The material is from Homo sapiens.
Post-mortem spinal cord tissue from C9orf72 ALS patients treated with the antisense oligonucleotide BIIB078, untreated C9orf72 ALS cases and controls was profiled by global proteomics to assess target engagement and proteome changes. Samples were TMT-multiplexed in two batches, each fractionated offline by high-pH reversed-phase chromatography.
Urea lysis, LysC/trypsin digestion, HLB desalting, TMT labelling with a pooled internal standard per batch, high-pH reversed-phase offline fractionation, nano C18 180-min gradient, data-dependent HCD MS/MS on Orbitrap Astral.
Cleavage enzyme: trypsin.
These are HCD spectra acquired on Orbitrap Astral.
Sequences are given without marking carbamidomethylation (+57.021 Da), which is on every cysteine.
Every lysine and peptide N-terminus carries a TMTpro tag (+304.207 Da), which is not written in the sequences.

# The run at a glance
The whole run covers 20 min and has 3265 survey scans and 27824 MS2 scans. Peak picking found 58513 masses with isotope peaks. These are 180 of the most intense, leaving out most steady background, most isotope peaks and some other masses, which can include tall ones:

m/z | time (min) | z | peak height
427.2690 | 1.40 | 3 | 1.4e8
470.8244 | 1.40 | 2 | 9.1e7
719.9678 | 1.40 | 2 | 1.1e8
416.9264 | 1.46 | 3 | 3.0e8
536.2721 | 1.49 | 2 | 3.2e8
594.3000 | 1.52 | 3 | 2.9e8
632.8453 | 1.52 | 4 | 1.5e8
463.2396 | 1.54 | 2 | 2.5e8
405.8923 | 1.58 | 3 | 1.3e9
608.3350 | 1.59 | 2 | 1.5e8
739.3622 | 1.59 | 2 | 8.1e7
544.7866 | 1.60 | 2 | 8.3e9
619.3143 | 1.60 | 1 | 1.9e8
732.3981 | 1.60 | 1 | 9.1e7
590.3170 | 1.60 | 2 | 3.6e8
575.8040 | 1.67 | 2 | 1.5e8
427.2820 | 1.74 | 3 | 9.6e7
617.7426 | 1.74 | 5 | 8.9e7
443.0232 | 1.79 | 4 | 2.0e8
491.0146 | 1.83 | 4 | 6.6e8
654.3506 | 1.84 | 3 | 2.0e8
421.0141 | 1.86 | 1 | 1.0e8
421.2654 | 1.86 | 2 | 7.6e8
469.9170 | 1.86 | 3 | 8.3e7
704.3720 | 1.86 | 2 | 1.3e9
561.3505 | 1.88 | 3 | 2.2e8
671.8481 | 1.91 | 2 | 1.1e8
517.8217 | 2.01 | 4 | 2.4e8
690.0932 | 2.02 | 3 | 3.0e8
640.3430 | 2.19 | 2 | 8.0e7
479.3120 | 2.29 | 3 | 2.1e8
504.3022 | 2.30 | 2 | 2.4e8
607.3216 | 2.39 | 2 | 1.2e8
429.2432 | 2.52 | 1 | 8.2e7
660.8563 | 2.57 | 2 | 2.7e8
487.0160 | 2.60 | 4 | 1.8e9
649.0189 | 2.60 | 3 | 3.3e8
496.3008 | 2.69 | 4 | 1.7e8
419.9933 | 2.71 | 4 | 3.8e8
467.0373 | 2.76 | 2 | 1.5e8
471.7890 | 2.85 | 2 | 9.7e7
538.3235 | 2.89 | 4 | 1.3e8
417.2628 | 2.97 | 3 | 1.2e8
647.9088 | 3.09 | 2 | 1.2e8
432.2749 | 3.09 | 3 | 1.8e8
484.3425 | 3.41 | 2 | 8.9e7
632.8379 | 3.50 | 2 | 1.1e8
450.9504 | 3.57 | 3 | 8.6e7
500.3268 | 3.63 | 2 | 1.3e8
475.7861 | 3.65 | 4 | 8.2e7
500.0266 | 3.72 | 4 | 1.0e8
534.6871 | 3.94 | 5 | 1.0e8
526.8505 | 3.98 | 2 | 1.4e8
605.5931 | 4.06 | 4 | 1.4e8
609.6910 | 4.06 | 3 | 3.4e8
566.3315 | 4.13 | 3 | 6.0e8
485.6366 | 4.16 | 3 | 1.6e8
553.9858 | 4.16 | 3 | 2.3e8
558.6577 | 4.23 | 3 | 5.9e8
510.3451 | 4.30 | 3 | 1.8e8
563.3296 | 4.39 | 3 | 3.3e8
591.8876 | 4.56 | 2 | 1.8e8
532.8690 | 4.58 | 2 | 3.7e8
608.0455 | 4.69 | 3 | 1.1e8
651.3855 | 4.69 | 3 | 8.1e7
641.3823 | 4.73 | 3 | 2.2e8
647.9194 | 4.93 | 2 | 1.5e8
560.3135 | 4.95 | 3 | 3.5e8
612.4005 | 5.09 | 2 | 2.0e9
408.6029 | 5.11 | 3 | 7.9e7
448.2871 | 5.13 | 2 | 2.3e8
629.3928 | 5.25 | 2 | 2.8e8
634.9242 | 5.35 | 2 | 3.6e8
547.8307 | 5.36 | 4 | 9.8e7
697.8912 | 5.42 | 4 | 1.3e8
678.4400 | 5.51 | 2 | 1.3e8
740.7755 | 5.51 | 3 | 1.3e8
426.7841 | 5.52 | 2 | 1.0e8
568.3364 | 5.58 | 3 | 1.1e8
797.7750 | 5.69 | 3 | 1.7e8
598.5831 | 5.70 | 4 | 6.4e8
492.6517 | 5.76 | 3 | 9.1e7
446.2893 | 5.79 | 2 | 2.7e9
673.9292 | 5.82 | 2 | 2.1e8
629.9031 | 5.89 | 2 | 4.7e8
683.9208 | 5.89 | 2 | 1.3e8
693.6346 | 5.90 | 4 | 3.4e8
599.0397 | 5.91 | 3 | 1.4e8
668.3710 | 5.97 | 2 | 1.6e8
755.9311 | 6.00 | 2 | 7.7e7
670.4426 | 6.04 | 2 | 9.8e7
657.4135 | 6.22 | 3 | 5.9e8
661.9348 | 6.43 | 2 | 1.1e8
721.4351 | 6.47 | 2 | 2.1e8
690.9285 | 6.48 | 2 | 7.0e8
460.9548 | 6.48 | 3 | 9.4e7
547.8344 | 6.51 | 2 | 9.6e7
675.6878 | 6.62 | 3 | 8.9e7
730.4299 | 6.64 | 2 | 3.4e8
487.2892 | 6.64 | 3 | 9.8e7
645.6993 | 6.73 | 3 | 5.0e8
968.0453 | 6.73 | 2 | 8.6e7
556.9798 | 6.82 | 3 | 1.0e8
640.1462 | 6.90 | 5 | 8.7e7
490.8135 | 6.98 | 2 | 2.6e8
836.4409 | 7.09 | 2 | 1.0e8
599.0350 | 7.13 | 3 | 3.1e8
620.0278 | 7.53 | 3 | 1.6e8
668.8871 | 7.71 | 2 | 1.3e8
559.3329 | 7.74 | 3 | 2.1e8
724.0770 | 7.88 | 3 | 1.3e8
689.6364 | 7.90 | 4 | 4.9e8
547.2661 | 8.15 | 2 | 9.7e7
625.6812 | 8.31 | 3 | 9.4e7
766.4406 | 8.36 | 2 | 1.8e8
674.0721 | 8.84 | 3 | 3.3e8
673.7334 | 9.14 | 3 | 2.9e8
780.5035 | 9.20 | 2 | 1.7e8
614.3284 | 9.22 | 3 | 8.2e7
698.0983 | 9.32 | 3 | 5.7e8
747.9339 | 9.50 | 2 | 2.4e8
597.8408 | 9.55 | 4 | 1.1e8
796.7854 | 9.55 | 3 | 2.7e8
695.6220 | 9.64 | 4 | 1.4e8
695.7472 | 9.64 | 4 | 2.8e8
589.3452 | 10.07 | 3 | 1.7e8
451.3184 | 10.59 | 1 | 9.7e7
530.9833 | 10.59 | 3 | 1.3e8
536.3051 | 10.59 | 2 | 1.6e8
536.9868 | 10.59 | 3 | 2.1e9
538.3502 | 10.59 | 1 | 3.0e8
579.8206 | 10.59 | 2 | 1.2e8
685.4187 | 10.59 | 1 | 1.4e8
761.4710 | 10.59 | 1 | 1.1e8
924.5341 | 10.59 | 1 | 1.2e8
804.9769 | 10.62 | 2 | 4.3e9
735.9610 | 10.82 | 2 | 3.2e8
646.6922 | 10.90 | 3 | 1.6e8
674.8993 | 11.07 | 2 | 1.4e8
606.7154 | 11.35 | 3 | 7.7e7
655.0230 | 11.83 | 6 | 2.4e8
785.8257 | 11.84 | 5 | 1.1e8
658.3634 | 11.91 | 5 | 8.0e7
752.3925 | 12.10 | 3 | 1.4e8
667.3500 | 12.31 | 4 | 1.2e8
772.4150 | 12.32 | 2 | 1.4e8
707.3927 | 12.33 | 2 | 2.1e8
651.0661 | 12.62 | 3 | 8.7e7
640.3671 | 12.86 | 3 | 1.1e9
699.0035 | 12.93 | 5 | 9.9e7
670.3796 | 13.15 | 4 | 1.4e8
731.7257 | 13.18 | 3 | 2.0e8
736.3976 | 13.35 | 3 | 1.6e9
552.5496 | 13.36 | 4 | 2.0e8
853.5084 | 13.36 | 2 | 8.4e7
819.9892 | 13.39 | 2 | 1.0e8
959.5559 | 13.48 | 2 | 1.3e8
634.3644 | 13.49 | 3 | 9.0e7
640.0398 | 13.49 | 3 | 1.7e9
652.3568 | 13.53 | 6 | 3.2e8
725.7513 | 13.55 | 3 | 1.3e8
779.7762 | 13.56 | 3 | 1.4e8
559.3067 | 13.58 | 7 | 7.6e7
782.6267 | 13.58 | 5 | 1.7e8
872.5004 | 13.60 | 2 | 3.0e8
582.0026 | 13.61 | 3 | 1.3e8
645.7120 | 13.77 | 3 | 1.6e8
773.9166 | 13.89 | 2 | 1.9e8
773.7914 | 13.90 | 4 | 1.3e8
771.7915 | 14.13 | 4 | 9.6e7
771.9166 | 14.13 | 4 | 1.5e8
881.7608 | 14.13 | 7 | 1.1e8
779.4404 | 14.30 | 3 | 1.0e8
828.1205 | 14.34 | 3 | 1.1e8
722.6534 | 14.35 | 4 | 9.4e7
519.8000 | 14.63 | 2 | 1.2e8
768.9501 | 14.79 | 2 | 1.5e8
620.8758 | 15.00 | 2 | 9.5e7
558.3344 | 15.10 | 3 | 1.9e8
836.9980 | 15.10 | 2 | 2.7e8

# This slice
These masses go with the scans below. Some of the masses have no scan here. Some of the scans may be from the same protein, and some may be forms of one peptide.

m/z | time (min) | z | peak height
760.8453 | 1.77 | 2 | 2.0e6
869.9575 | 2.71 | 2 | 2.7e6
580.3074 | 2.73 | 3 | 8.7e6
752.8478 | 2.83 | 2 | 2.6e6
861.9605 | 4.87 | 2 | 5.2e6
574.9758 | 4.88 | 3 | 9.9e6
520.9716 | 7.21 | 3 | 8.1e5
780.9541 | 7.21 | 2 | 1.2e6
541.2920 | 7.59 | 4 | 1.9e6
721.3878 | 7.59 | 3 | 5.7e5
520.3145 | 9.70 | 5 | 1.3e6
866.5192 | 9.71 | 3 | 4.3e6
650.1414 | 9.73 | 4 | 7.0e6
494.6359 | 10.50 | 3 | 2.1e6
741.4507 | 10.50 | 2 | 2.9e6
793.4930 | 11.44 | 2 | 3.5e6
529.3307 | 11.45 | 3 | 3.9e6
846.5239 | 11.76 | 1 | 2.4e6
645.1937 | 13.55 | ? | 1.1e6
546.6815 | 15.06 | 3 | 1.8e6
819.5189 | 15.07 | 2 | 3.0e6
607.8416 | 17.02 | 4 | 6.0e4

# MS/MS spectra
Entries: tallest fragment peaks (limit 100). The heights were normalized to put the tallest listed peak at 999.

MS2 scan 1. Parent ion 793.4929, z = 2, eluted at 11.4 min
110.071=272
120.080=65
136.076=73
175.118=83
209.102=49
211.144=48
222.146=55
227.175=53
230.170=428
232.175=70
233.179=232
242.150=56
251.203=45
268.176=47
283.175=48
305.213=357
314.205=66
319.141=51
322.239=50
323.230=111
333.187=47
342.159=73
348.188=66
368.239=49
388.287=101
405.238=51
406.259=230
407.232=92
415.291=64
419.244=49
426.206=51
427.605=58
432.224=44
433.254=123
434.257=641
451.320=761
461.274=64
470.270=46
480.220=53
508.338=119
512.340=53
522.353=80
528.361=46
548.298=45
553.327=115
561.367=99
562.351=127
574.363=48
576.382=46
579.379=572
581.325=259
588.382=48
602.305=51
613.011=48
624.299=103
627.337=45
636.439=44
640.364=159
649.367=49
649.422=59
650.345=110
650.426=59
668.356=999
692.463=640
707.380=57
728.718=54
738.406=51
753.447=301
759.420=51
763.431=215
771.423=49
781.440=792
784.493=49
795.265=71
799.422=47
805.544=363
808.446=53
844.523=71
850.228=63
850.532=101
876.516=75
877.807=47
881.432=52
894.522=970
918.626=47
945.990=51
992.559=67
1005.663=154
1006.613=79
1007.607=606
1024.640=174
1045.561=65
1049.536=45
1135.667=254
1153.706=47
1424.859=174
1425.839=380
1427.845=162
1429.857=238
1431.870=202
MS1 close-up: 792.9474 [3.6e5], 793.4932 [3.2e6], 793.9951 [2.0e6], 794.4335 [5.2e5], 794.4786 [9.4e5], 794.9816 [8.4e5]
Leading candidate: EFSILLQK [confident, 99%]
Protein: Dystonin (DST, Q03001)
Peak identities: 451.320 = y1, 579.379 = y2, 692.463 = y3, 805.544 = y4, 918.626 = y5, 1005.663 = y6, 434.257 = b1, 581.325 = b2, 668.356 = b3, 781.440 = b4, 894.522 = b5, 1007.607 = b6, 1135.667 = b7, 561.367 = y2-H2O, 562.351 = y2-NH3, 650.345 = b3-H2O, 763.431 = b4-H2O, 876.516 = b5-H2O, 406.259 = a1, 553.327 = a2, 640.364 = a3, 753.447 = a4, 784.493 = precursor-H2O 2+, 227.175 = int. IL, 242.150 = int. LQ, 314.205 = int. SIL, 461.274 = int. FSIL, 120.080 = Imm-F, 305.213 = intact tag

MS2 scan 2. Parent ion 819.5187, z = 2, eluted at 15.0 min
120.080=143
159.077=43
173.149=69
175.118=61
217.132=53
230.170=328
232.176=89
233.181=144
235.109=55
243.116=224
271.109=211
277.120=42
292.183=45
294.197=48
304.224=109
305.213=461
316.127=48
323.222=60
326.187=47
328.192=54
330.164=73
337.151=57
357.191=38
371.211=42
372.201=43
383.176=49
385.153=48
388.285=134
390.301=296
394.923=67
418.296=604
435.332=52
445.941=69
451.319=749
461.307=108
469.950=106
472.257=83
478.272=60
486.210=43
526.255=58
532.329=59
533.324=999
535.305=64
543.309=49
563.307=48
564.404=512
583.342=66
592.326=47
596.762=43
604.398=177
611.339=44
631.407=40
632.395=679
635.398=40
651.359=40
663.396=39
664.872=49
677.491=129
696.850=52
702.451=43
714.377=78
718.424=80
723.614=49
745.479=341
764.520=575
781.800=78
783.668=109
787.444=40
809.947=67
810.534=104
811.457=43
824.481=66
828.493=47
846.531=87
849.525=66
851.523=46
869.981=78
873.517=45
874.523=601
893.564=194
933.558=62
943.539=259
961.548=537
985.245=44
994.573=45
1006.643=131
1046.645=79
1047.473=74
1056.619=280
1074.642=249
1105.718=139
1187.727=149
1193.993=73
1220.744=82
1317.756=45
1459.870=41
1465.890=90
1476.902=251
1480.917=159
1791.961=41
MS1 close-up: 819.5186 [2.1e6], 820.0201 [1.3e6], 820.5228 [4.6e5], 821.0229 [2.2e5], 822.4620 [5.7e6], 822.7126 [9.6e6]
Leading candidate: LDVLESLIK [confident, 99%]
Protein: Dystonin (DST, Q03001)
Peak identities: 451.319 = y1, 564.404 = y2, 677.491 = y3, 764.520 = y4, 893.564 = y5, 1006.643 = y6, 1105.718 = y7, 1220.744 = y8, 418.296 = b1, 533.324 = b2, 632.395 = b3, 745.479 = b4, 874.523 = b5, 961.548 = b6, 1074.642 = b7, 1187.727 = b8, 943.539 = b6-H2O, 1056.619 = b7-H2O, 390.301 = a1, 604.398 = a3, 846.531 = a5, 933.558 = a6, 1046.645 = a7, 330.164 = int. LES, 305.213 = intact tag

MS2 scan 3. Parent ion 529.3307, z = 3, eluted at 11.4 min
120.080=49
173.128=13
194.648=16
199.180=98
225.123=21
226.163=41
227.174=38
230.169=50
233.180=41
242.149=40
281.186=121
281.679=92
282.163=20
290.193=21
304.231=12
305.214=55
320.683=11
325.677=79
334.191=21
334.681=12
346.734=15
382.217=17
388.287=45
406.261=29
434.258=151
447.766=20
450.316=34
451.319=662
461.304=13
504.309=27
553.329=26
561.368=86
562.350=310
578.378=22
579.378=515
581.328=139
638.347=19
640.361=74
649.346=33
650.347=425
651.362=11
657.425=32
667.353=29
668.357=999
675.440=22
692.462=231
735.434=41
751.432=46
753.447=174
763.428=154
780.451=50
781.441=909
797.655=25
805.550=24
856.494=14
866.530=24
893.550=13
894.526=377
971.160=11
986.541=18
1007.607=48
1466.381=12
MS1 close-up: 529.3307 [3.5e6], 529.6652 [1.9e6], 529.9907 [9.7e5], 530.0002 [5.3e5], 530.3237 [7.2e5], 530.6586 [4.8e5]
The same neutral mass as scan 1, in a different charge state and at about the same time. Shared peaks include that scan's b3, b4, b5, b6, y1, y2, y3 and y4.
Leading candidate: EFSILLQK [confident, 99%]
Protein: Dystonin (DST, Q03001)
Peak identities: 451.319 = y1, 226.163 = y1 2+, 579.378 = y2, 290.193 = y2 2+, 692.462 = y3, 346.734 = y3 2+, 805.550 = y4, 434.258 = b1, 581.328 = b2, 668.357 = b3, 781.441 = b4, 894.526 = b5, 1007.607 = b6, 561.368 = y2-H2O, 562.350 = y2-NH3, 281.679 = y2-NH3 2+, 675.440 = y3-NH3, 650.347 = b3-H2O, 763.428 = b4-H2O, 406.261 = a1, 553.329 = a2, 640.361 = a3, 753.447 = a4, 866.530 = a5, 199.180 = int. IL-CO, 227.174 = int. IL, 242.149 = int. LQ, 120.080 = Imm-F, 305.214 = intact tag

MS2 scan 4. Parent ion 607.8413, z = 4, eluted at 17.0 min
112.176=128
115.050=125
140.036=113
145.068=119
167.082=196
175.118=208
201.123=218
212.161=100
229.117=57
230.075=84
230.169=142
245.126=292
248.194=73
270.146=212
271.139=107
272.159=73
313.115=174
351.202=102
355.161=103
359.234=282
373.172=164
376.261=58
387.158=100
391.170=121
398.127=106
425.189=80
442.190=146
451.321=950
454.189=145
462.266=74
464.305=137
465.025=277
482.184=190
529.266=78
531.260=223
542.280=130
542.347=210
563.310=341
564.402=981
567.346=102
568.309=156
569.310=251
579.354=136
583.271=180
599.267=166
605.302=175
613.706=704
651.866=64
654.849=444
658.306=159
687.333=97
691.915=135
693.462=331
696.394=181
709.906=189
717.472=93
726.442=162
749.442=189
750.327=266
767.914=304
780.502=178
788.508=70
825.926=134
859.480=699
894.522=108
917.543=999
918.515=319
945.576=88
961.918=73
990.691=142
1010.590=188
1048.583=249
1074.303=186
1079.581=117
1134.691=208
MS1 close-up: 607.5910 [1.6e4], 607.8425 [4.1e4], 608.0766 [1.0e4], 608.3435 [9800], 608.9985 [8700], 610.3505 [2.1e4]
Leading candidate: WLLAEMLGDLSDSQLK at M+1 [probable, 90%]
Protein: Eukaryotic translation initiation factor 3 subunit K (EIF3K, Q9UBQ5)
Peak identities: 451.321 = y1, 564.402 = y2, 894.522 = y5, 917.543 = b5, 1048.583 = b6, 373.172 = int. GDLS

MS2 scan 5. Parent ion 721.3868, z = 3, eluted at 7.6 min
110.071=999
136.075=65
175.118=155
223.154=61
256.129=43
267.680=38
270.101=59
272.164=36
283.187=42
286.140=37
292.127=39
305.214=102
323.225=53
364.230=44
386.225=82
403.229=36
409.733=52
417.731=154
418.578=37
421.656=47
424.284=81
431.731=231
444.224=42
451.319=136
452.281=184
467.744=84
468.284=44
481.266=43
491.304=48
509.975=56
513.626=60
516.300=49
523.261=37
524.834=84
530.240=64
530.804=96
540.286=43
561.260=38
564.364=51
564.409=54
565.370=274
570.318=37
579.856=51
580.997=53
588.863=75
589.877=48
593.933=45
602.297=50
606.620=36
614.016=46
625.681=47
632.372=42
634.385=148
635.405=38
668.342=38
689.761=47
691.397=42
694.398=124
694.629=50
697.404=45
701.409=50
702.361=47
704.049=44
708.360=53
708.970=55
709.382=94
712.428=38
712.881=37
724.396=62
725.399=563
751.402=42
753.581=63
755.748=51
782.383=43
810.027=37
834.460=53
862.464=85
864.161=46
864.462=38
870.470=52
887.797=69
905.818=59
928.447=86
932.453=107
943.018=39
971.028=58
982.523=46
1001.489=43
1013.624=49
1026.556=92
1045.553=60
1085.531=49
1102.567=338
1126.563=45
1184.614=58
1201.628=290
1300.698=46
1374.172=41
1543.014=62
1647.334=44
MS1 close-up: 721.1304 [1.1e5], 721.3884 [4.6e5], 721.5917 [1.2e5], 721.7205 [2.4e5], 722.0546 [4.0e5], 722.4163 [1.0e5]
Leading candidate: FICHVVGITYQHIDR [confident, 99%]
Protein: Eukaryotic translation initiation factor 3 subunit K (EIF3K, Q9UBQ5)
Peak identities: 175.118 = y1, 403.229 = y3, 540.286 = y4, 668.342 = y5, 932.453 = y7, 1045.553 = y8, 1102.567 = y9, 1201.628 = y10, 1300.698 = y11, 452.281 = b1, 565.370 = b2, 725.399 = b3, 862.464 = b4, 431.731 = b4 2+, 481.266 = b5 2+, 530.804 = b6 2+, 523.261 = y4-NH3, 1085.531 = y9-NH3, 1184.614 = y10-NH3, 424.284 = a1, 697.404 = a3, 834.460 = a4, 292.127 = int. YQ, 110.071 = Imm-H, 136.075 = Imm-Y, 305.214 = intact tag

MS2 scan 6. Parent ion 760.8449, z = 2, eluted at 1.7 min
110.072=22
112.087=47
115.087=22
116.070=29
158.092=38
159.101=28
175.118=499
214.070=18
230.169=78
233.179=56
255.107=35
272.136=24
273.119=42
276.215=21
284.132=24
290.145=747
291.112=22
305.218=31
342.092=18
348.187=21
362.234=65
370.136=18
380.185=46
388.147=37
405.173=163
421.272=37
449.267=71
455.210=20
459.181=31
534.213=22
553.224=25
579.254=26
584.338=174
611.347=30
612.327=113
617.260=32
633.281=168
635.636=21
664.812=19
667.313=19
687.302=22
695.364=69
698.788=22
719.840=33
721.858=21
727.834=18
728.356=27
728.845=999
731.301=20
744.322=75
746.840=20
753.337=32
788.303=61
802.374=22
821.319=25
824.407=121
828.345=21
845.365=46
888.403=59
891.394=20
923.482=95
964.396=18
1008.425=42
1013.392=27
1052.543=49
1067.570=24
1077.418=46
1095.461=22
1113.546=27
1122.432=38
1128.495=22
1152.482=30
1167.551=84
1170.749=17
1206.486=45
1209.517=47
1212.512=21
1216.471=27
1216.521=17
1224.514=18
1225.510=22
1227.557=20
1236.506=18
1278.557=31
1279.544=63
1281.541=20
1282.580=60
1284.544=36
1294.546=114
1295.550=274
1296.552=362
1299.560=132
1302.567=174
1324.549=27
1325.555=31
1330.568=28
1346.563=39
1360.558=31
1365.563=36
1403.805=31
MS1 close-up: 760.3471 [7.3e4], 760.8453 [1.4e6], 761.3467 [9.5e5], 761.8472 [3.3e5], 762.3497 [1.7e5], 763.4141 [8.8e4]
Leading candidate: GSYM(+15.99)EVEDN(+0.98)R [confident, 99%]
Protein: Aquaporin-4 (AQP4, P55087)
Peak identities: 175.118 = y1, 290.145 = y2, 405.173 = y3, 534.213 = y4, 633.281 = y5, 362.234 = b1, 449.267 = b2, 612.327 = b3, 888.403 = b5, 1346.563 = b9, 158.092 = y1-NH3, 272.136 = y2-H2O, 273.119 = y2-NH3, 388.147 = y3-NH3, 744.322 = y6-H2O, 845.365 = y7-CH4SO, 1008.425 = y8-CH4SO, 1095.461 = y9-CH4SO, 695.364 = b4-CH4SO, 824.407 = b5-CH4SO, 1167.551 = b8-CH4SO, 421.272 = a2, 584.338 = a3, 728.845 = precursor-CH4SO 2+, 112.087 = Imm-R-NH3

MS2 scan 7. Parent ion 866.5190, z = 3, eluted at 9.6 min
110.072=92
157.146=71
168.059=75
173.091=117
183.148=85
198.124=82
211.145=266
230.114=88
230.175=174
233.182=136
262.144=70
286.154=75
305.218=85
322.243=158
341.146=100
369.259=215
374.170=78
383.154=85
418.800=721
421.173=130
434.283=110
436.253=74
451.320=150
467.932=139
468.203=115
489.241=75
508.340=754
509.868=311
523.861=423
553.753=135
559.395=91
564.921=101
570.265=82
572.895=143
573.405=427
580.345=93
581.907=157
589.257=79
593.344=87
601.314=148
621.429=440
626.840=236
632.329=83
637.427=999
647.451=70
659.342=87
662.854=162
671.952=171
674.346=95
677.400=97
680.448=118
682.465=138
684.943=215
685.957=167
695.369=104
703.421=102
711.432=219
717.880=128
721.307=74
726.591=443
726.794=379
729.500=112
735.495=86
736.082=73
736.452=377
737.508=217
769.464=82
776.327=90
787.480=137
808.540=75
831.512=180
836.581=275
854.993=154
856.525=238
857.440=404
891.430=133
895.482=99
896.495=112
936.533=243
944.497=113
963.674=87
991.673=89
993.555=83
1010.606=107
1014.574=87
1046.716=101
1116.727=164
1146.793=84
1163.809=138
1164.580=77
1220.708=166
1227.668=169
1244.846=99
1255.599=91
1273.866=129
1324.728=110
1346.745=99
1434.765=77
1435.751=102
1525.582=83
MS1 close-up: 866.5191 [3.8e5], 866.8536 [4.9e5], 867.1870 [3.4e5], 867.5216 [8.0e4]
Leading candidate: KVPIVQPSFGAEDLGK [confident, 99%]
Protein: Dystonin (DST, Q03001)
Peak identities: 451.320 = y1, 508.340 = y2, 621.429 = y3, 736.452 = y4, 936.533 = y6, 993.555 = y7, 1227.668 = y9, 1324.728 = y10, 662.854 = y10 2+, 737.508 = b1, 369.259 = b1 2+, 836.581 = b2, 418.800 = b2 2+, 1046.716 = b4, 523.861 = b4 2+, 573.405 = b5 2+, 1273.866 = b6, 637.427 = b6 2+, 685.957 = b7 2+, 831.512 = b10 2+, 1434.765 = y11-H2O, 1435.751 = y11-NH3, 717.880 = y11-H2O 2+, 183.148 = int. PI-CO, 211.145 = int. PI

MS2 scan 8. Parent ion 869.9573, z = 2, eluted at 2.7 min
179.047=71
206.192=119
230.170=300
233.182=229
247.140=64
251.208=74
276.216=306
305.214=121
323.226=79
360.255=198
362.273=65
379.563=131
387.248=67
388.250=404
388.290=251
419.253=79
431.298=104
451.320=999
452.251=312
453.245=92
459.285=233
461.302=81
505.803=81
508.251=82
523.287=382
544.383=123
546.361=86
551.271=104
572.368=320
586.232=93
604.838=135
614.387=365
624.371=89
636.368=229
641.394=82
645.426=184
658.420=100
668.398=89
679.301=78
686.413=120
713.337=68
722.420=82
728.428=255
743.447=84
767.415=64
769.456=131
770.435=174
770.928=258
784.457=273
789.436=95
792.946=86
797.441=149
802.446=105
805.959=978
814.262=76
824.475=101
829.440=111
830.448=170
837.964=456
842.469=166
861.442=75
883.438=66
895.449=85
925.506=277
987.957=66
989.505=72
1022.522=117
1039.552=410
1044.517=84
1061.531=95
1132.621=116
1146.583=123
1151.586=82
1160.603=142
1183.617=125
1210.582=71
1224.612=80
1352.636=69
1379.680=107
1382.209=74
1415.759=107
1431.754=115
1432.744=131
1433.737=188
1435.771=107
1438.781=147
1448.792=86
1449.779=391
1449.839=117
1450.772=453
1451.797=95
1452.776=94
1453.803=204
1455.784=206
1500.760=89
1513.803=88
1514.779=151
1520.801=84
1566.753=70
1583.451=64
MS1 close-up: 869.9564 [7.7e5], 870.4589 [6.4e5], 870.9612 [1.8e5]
Leading candidate: M(+15.99)ALNM(+15.99)NNYK [confident, 99%]
Protein: Isoform 2 of Nebulette (NEBL, O76041-2)
Peak identities: 451.320 = y1, 614.387 = y2, 728.428 = y3, 842.469 = y4, 989.505 = y5, 452.251 = b1, 523.287 = b2, 636.368 = b3, 925.506 = y5-CH4SO, 1039.552 = y6-CH4SO, 686.413 = b4-CH4SO, 1061.531 = b7-CH4SO, 837.964 = precursor-CH4SO 2+, 861.442 = precursor-NH3 2+, 305.214 = intact tag

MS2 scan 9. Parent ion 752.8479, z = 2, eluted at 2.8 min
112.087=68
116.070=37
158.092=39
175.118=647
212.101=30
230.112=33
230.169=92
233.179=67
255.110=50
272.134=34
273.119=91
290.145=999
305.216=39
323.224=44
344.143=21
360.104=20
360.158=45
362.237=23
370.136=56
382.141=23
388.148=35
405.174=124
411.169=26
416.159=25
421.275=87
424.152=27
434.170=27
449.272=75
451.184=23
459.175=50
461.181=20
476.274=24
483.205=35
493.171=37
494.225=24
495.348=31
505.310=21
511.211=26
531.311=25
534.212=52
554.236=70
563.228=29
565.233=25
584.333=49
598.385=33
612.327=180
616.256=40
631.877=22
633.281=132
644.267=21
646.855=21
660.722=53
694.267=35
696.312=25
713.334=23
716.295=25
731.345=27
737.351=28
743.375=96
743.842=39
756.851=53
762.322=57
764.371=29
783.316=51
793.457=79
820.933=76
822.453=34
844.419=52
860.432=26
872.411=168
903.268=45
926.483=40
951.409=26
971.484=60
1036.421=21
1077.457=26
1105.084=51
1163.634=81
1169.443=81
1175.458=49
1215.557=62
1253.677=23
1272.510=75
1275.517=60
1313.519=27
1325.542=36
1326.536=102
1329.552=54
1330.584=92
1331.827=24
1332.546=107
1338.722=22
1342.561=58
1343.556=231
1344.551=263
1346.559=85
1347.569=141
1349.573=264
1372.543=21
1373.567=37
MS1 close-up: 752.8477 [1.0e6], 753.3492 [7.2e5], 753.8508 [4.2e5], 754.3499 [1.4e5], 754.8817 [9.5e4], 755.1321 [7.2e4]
Against scan 6, the neutral mass is about 15.99 Da lighter. Shared peaks include scan 6's b1, b2, b3, y1, y2, y3, y4 and y5. Shifted by that mass: that scan's b5 to 872.411, b9 to 1330.584.
Leading candidate: GSYMEVEDN(+0.98)R [confident, 99%]
Protein: Aquaporin-4 (AQP4, P55087)
Peak identities: 175.118 = y1, 290.145 = y2, 405.174 = y3, 534.212 = y4, 633.281 = y5, 762.322 = y6, 362.237 = b1, 449.272 = b2, 612.327 = b3, 743.375 = b4, 872.411 = b5, 971.484 = b6, 1215.557 = b8, 1330.584 = b9, 158.092 = y1-NH3, 272.134 = y2-H2O, 273.119 = y2-NH3, 388.148 = y3-NH3, 616.256 = y5-NH3, 563.228 = y9-H2O 2+, 421.275 = a2, 584.333 = a3, 844.419 = a5, 743.842 = precursor-H2O 2+, 344.143 = int. VED, 360.104 = int. EDN(+0.98), 360.158 = int. MEV, 382.141 = int. SYM, 424.152 = int. YME, 459.175 = int. VEDN(+0.98), 112.087 = Imm-R-NH3, 305.216 = intact tag

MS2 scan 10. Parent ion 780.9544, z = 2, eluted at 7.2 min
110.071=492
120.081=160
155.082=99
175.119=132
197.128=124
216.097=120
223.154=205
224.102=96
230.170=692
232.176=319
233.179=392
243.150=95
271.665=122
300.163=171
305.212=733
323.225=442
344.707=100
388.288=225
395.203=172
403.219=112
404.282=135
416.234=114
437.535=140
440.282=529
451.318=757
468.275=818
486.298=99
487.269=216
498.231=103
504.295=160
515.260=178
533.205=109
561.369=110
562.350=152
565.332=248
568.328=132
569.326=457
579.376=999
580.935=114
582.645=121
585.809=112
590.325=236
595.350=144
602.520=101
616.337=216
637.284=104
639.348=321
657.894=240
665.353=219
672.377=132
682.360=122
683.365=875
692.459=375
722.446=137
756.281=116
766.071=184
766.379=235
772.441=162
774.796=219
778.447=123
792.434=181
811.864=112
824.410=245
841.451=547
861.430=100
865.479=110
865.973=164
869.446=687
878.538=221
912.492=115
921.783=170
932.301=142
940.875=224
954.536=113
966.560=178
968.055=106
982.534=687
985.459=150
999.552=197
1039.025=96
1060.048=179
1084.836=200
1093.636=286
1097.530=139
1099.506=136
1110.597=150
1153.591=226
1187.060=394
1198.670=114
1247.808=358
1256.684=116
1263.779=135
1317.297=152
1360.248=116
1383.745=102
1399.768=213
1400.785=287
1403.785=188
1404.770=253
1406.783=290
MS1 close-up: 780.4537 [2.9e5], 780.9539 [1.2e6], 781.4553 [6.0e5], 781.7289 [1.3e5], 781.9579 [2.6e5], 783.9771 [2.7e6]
Leading candidate: YTNWIQK [confident, 99%]
Protein: Kallikrein-6 (KLK6, Q92876)
Peak identities: 451.318 = y1, 579.376 = y2, 692.459 = y3, 878.538 = y4, 1093.636 = y6, 468.275 = b1, 569.326 = b2, 683.365 = b3, 869.446 = b4, 982.534 = b5, 1110.597 = b6, 561.369 = y2-H2O, 562.350 = y2-NH3, 665.353 = b3-H2O, 440.282 = a1, 841.451 = a4, 954.536 = a5, 772.441 = precursor-NH3 2+, 515.260 = int. TNWI, 305.212 = intact tag

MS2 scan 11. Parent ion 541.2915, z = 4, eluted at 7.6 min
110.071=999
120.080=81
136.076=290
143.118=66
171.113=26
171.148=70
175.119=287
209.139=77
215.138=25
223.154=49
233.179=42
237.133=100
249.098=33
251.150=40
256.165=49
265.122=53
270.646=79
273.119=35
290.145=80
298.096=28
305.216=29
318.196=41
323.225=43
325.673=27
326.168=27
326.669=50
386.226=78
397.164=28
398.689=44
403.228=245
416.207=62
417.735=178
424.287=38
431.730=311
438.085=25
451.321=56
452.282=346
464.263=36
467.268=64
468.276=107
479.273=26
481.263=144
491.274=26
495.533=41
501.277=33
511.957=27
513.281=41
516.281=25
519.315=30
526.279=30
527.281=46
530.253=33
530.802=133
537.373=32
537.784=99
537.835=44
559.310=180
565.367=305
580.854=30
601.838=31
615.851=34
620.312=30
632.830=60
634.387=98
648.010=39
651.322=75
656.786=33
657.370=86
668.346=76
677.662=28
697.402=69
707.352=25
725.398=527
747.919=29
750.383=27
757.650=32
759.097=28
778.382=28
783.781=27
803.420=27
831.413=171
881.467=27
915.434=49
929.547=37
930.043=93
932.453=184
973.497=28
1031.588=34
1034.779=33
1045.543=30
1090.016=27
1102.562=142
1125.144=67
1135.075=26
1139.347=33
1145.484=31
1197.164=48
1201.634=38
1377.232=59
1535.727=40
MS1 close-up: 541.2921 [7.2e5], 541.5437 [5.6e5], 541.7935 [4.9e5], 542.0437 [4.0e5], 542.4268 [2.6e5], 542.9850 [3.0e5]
The same neutral mass as scan 5, in a different charge state and at about the same time. Shared peaks include scan 5's b6 2+, y1, y3, y5, y7, y8, y9 and y10.
Leading candidate: FICHVVGITYQHIDR [confident, 99%]
Protein: Eukaryotic translation initiation factor 3 subunit K (EIF3K, Q9UBQ5)
Peak identities: 175.119 = y1, 290.145 = y2, 403.228 = y3, 270.646 = y4 2+, 668.346 = y5, 831.413 = y6, 416.207 = y6 2+, 932.453 = y7, 1045.543 = y8, 1102.562 = y9, 1201.634 = y10, 452.282 = b1, 565.367 = b2, 725.398 = b3, 431.730 = b4 2+, 481.263 = b5 2+, 530.802 = b6 2+, 559.310 = b7 2+, 615.851 = b8 2+, 747.919 = b10 2+, 273.119 = y2-NH3, 651.322 = y5-NH3, 325.673 = y5-H2O 2+, 326.168 = y5-NH3 2+, 915.434 = y7-NH3, 657.370 = b9-H2O 2+, 803.420 = b11-NH3 2+, 424.287 = a1, 537.373 = a2, 697.402 = a3, 143.118 = int. GI-CO, 171.113 = int. GI, 209.139 = int. HV-CO, 215.138 = int. IT, 223.154 = int. HI-CO, 237.133 = int. HV, 251.150 = int. HI, 256.165 = int. VVG, 298.096 = int. CH, 397.164 = int. CHV, 110.071 = Imm-H, 120.080 = Imm-F, 136.076 = Imm-Y, 305.216 = intact tag

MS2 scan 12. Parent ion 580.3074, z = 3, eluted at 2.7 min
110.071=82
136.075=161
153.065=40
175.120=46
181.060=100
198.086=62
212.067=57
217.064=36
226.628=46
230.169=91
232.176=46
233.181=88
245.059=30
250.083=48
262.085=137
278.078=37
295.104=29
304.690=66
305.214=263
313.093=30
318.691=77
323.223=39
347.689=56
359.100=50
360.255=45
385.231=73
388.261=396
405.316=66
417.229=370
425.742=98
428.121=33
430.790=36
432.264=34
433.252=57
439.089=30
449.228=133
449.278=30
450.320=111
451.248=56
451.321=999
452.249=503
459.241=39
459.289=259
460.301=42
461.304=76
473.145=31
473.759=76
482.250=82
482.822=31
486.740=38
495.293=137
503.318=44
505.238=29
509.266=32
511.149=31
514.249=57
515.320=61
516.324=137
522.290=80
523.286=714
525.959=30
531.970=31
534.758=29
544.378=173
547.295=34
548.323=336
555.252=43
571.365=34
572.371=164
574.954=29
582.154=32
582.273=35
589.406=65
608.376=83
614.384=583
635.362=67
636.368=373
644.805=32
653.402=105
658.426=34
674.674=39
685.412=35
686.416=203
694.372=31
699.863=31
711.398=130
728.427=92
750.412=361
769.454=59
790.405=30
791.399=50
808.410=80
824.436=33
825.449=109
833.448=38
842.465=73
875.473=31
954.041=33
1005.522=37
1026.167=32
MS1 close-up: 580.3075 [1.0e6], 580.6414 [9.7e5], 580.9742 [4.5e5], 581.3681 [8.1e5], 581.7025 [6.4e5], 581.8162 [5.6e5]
The same neutral mass as scan 8, in a different charge state and at about the same time. The peaks in common include that scan's b1, b2, b3, y1, y2, y3 and y4.
Leading candidate: M(+15.99)ALNM(+15.99)NNYK [confident, 99%]
Protein: Isoform 2 of Nebulette (NEBL, O76041-2)
Peak identities: 451.321 = y1, 614.384 = y2, 728.427 = y3, 842.465 = y4, 452.249 = b1, 523.286 = b2, 636.368 = b3, 750.412 = b4, 711.398 = y3-NH3, 825.449 = y4-NH3, 486.740 = y5-NH3 2+, 459.289 = b2-CH4SO, 572.371 = b3-CH4SO, 686.416 = b4-CH4SO, 833.448 = b5-CH4SO, 495.293 = a2, 608.376 = a3, 262.085 = int. NM(+15.99), 136.075 = Imm-Y, 305.214 = intact tag

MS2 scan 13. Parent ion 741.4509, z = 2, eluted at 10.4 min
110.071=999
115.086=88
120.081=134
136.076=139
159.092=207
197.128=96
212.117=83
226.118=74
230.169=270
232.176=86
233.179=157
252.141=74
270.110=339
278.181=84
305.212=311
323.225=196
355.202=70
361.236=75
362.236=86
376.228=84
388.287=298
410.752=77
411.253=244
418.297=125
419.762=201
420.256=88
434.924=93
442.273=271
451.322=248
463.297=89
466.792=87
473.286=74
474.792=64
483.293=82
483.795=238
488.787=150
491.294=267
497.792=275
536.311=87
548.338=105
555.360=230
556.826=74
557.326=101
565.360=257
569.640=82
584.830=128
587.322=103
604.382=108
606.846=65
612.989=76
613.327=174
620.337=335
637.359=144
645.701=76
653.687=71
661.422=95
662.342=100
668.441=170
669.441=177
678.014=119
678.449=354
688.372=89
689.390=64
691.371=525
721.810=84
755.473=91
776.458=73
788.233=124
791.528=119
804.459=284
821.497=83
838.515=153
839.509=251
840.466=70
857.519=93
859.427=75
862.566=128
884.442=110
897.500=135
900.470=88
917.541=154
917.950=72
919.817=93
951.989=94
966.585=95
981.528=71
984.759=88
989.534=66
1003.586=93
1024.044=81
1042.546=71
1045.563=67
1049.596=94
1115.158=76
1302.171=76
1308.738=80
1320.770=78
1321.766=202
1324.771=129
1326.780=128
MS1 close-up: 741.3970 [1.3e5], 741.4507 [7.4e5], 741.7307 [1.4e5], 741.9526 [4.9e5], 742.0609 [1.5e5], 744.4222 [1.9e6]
Leading candidate: WEALLNK [confident, 99%]
Protein: Dystonin (DST, Q03001)
Peak identities: 451.322 = y1, 565.360 = y2, 678.449 = y3, 791.528 = y4, 862.566 = y5, 491.294 = b1, 620.337 = b2, 691.371 = b3, 804.459 = b4, 917.541 = b5, 548.338 = y2-NH3, 661.422 = y3-NH3, 463.297 = a1, 776.458 = a4, 159.092 = Imm-W, 305.212 = intact tag

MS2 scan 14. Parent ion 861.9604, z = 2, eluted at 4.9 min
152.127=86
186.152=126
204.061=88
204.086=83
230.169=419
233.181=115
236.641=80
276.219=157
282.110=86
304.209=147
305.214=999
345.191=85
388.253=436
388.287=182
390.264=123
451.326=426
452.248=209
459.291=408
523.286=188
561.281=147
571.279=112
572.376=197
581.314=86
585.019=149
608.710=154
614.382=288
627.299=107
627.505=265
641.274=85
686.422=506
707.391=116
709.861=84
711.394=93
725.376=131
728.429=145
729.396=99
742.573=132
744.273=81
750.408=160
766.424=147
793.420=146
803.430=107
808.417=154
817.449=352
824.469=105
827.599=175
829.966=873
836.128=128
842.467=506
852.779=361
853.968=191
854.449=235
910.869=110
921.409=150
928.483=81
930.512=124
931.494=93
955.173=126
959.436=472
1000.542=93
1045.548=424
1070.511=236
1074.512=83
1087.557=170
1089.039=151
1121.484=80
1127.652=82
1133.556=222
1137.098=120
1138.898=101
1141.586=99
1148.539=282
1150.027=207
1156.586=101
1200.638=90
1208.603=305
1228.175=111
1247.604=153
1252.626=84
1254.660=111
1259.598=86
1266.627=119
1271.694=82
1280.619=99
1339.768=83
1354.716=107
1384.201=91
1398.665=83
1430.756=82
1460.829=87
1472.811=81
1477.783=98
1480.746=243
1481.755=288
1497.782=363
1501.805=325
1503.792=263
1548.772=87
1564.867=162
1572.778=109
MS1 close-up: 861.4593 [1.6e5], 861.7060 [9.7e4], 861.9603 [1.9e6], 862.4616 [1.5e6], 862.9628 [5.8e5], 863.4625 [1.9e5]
Against scan 8, the neutral mass is about 15.99 Da lighter. The peaks in common include that scan's b1, b2, y1, y2, y3 and y4.
Leading candidate: M(+15.99)ALNMNNYK [probable, 90%]
Protein: Isoform 2 of Nebulette (NEBL, O76041-2)
Peak identities: 451.326 = y1, 614.382 = y2, 728.429 = y3, 842.467 = y4, 1087.557 = y6, 1200.638 = y7, 1271.694 = y8, 452.248 = b1, 523.286 = b2, 750.408 = b4, 711.394 = y3-NH3, 1070.511 = y6-NH3, 1254.660 = y8-NH3, 459.291 = b2-CH4SO, 572.376 = b3-CH4SO, 931.494 = b6-CH4SO, 1045.548 = b7-CH4SO, 1208.603 = b8-CH4SO, 829.966 = precursor-CH4SO 2+, 305.214 = intact tag

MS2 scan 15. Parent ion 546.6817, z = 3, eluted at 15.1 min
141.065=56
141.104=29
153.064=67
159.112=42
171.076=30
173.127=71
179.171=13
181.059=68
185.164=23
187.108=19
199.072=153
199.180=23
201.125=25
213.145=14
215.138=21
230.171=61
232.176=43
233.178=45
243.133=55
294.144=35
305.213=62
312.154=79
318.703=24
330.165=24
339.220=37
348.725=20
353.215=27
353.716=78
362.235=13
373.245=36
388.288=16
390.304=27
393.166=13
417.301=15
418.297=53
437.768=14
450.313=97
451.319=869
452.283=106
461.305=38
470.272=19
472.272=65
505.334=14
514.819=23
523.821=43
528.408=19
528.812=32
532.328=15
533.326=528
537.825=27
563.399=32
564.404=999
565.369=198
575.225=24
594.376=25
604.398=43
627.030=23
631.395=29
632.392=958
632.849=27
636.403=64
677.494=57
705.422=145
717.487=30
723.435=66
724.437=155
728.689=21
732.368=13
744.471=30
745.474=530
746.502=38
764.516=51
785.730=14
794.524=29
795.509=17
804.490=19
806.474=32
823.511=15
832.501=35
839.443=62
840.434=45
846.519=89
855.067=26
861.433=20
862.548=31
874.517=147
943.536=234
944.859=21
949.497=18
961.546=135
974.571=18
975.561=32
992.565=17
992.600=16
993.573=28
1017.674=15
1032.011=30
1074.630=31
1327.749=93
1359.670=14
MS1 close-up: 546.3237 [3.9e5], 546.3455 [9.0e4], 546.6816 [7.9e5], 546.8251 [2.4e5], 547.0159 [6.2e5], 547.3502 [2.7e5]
Same neutral mass as scan 2, in a different charge state and at about the same time. Recurring here: scan 2's b4, b5, b6, b7, y1, y2, y3 and y4.
Leading candidate: LDVLESLIK [confident, 99%]
Protein: Dystonin (DST, Q03001)
Peak identities: 451.319 = y1, 564.404 = y2, 677.494 = y3, 764.516 = y4, 418.297 = b1, 533.326 = b2, 632.392 = b3, 745.474 = b4, 874.517 = b5, 961.546 = b6, 1074.630 = b7, 746.502 = y4-H2O, 943.536 = b6-H2O, 390.304 = a1, 505.334 = a2, 604.398 = a3, 846.519 = a5, 173.127 = int. SL-CO, 201.125 = int. SL, 215.138 = int. LE-CO, 243.133 = int. LE, 312.154 = int. LES-H2O, 330.165 = int. LES, 305.213 = intact tag

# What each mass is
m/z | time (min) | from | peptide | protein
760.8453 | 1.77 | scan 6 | GSYM(+15.99)EVEDN(+0.98)R | AQP4
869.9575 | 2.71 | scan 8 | M(+15.99)ALNM(+15.99)NNYK | NEBL
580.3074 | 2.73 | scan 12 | M(+15.99)ALNM(+15.99)NNYK | NEBL
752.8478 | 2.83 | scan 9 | GSYMEVEDN(+0.98)R | AQP4
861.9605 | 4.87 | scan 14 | M(+15.99)ALNMNNYK | NEBL
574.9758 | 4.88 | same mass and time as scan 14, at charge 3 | M(+15.99)ALNMNNYK | NEBL
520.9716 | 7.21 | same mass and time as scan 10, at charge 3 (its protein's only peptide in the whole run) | YTNWIQK | KLK6 (rests on one peptide)
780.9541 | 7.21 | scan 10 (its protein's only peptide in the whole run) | YTNWIQK | KLK6 (rests on one peptide)
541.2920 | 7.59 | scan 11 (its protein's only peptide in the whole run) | FICHVVGITYQHIDR | EIF3K (rests on one peptide)
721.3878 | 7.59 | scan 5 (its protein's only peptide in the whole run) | FICHVVGITYQHIDR | EIF3K (rests on one peptide)
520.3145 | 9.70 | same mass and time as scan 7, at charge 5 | KVPIVQPSFGAEDLGK | DST
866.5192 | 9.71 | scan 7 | KVPIVQPSFGAEDLGK | DST
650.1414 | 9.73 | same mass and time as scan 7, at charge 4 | KVPIVQPSFGAEDLGK | DST
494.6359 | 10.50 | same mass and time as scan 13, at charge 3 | WEALLNK | DST
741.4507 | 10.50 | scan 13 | WEALLNK | DST
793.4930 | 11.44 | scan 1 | EFSILLQK | DST
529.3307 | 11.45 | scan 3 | EFSILLQK | DST
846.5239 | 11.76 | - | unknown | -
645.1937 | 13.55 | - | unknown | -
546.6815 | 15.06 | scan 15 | LDVLESLIK | DST
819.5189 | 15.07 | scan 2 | LDVLESLIK | DST
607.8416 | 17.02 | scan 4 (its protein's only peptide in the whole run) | WLLAEMLGDLSDSQLK at M+1 | EIF3K (rests on one peptide)

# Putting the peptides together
- Scans 1, 2, 3, 7, 13 and 15: 4 peptides of Dystonin (DST, Q03001). These scans cover residues 4394-4409, 4879-4887, 5292-5299 and 5482-5488 of its 7570 residues.
- Scans 4, 5 and 11: 2 peptides of Eukaryotic translation initiation factor 3 subunit K (EIF3K, Q9UBQ5). These scans cover residues 141-171 of its 218 residues.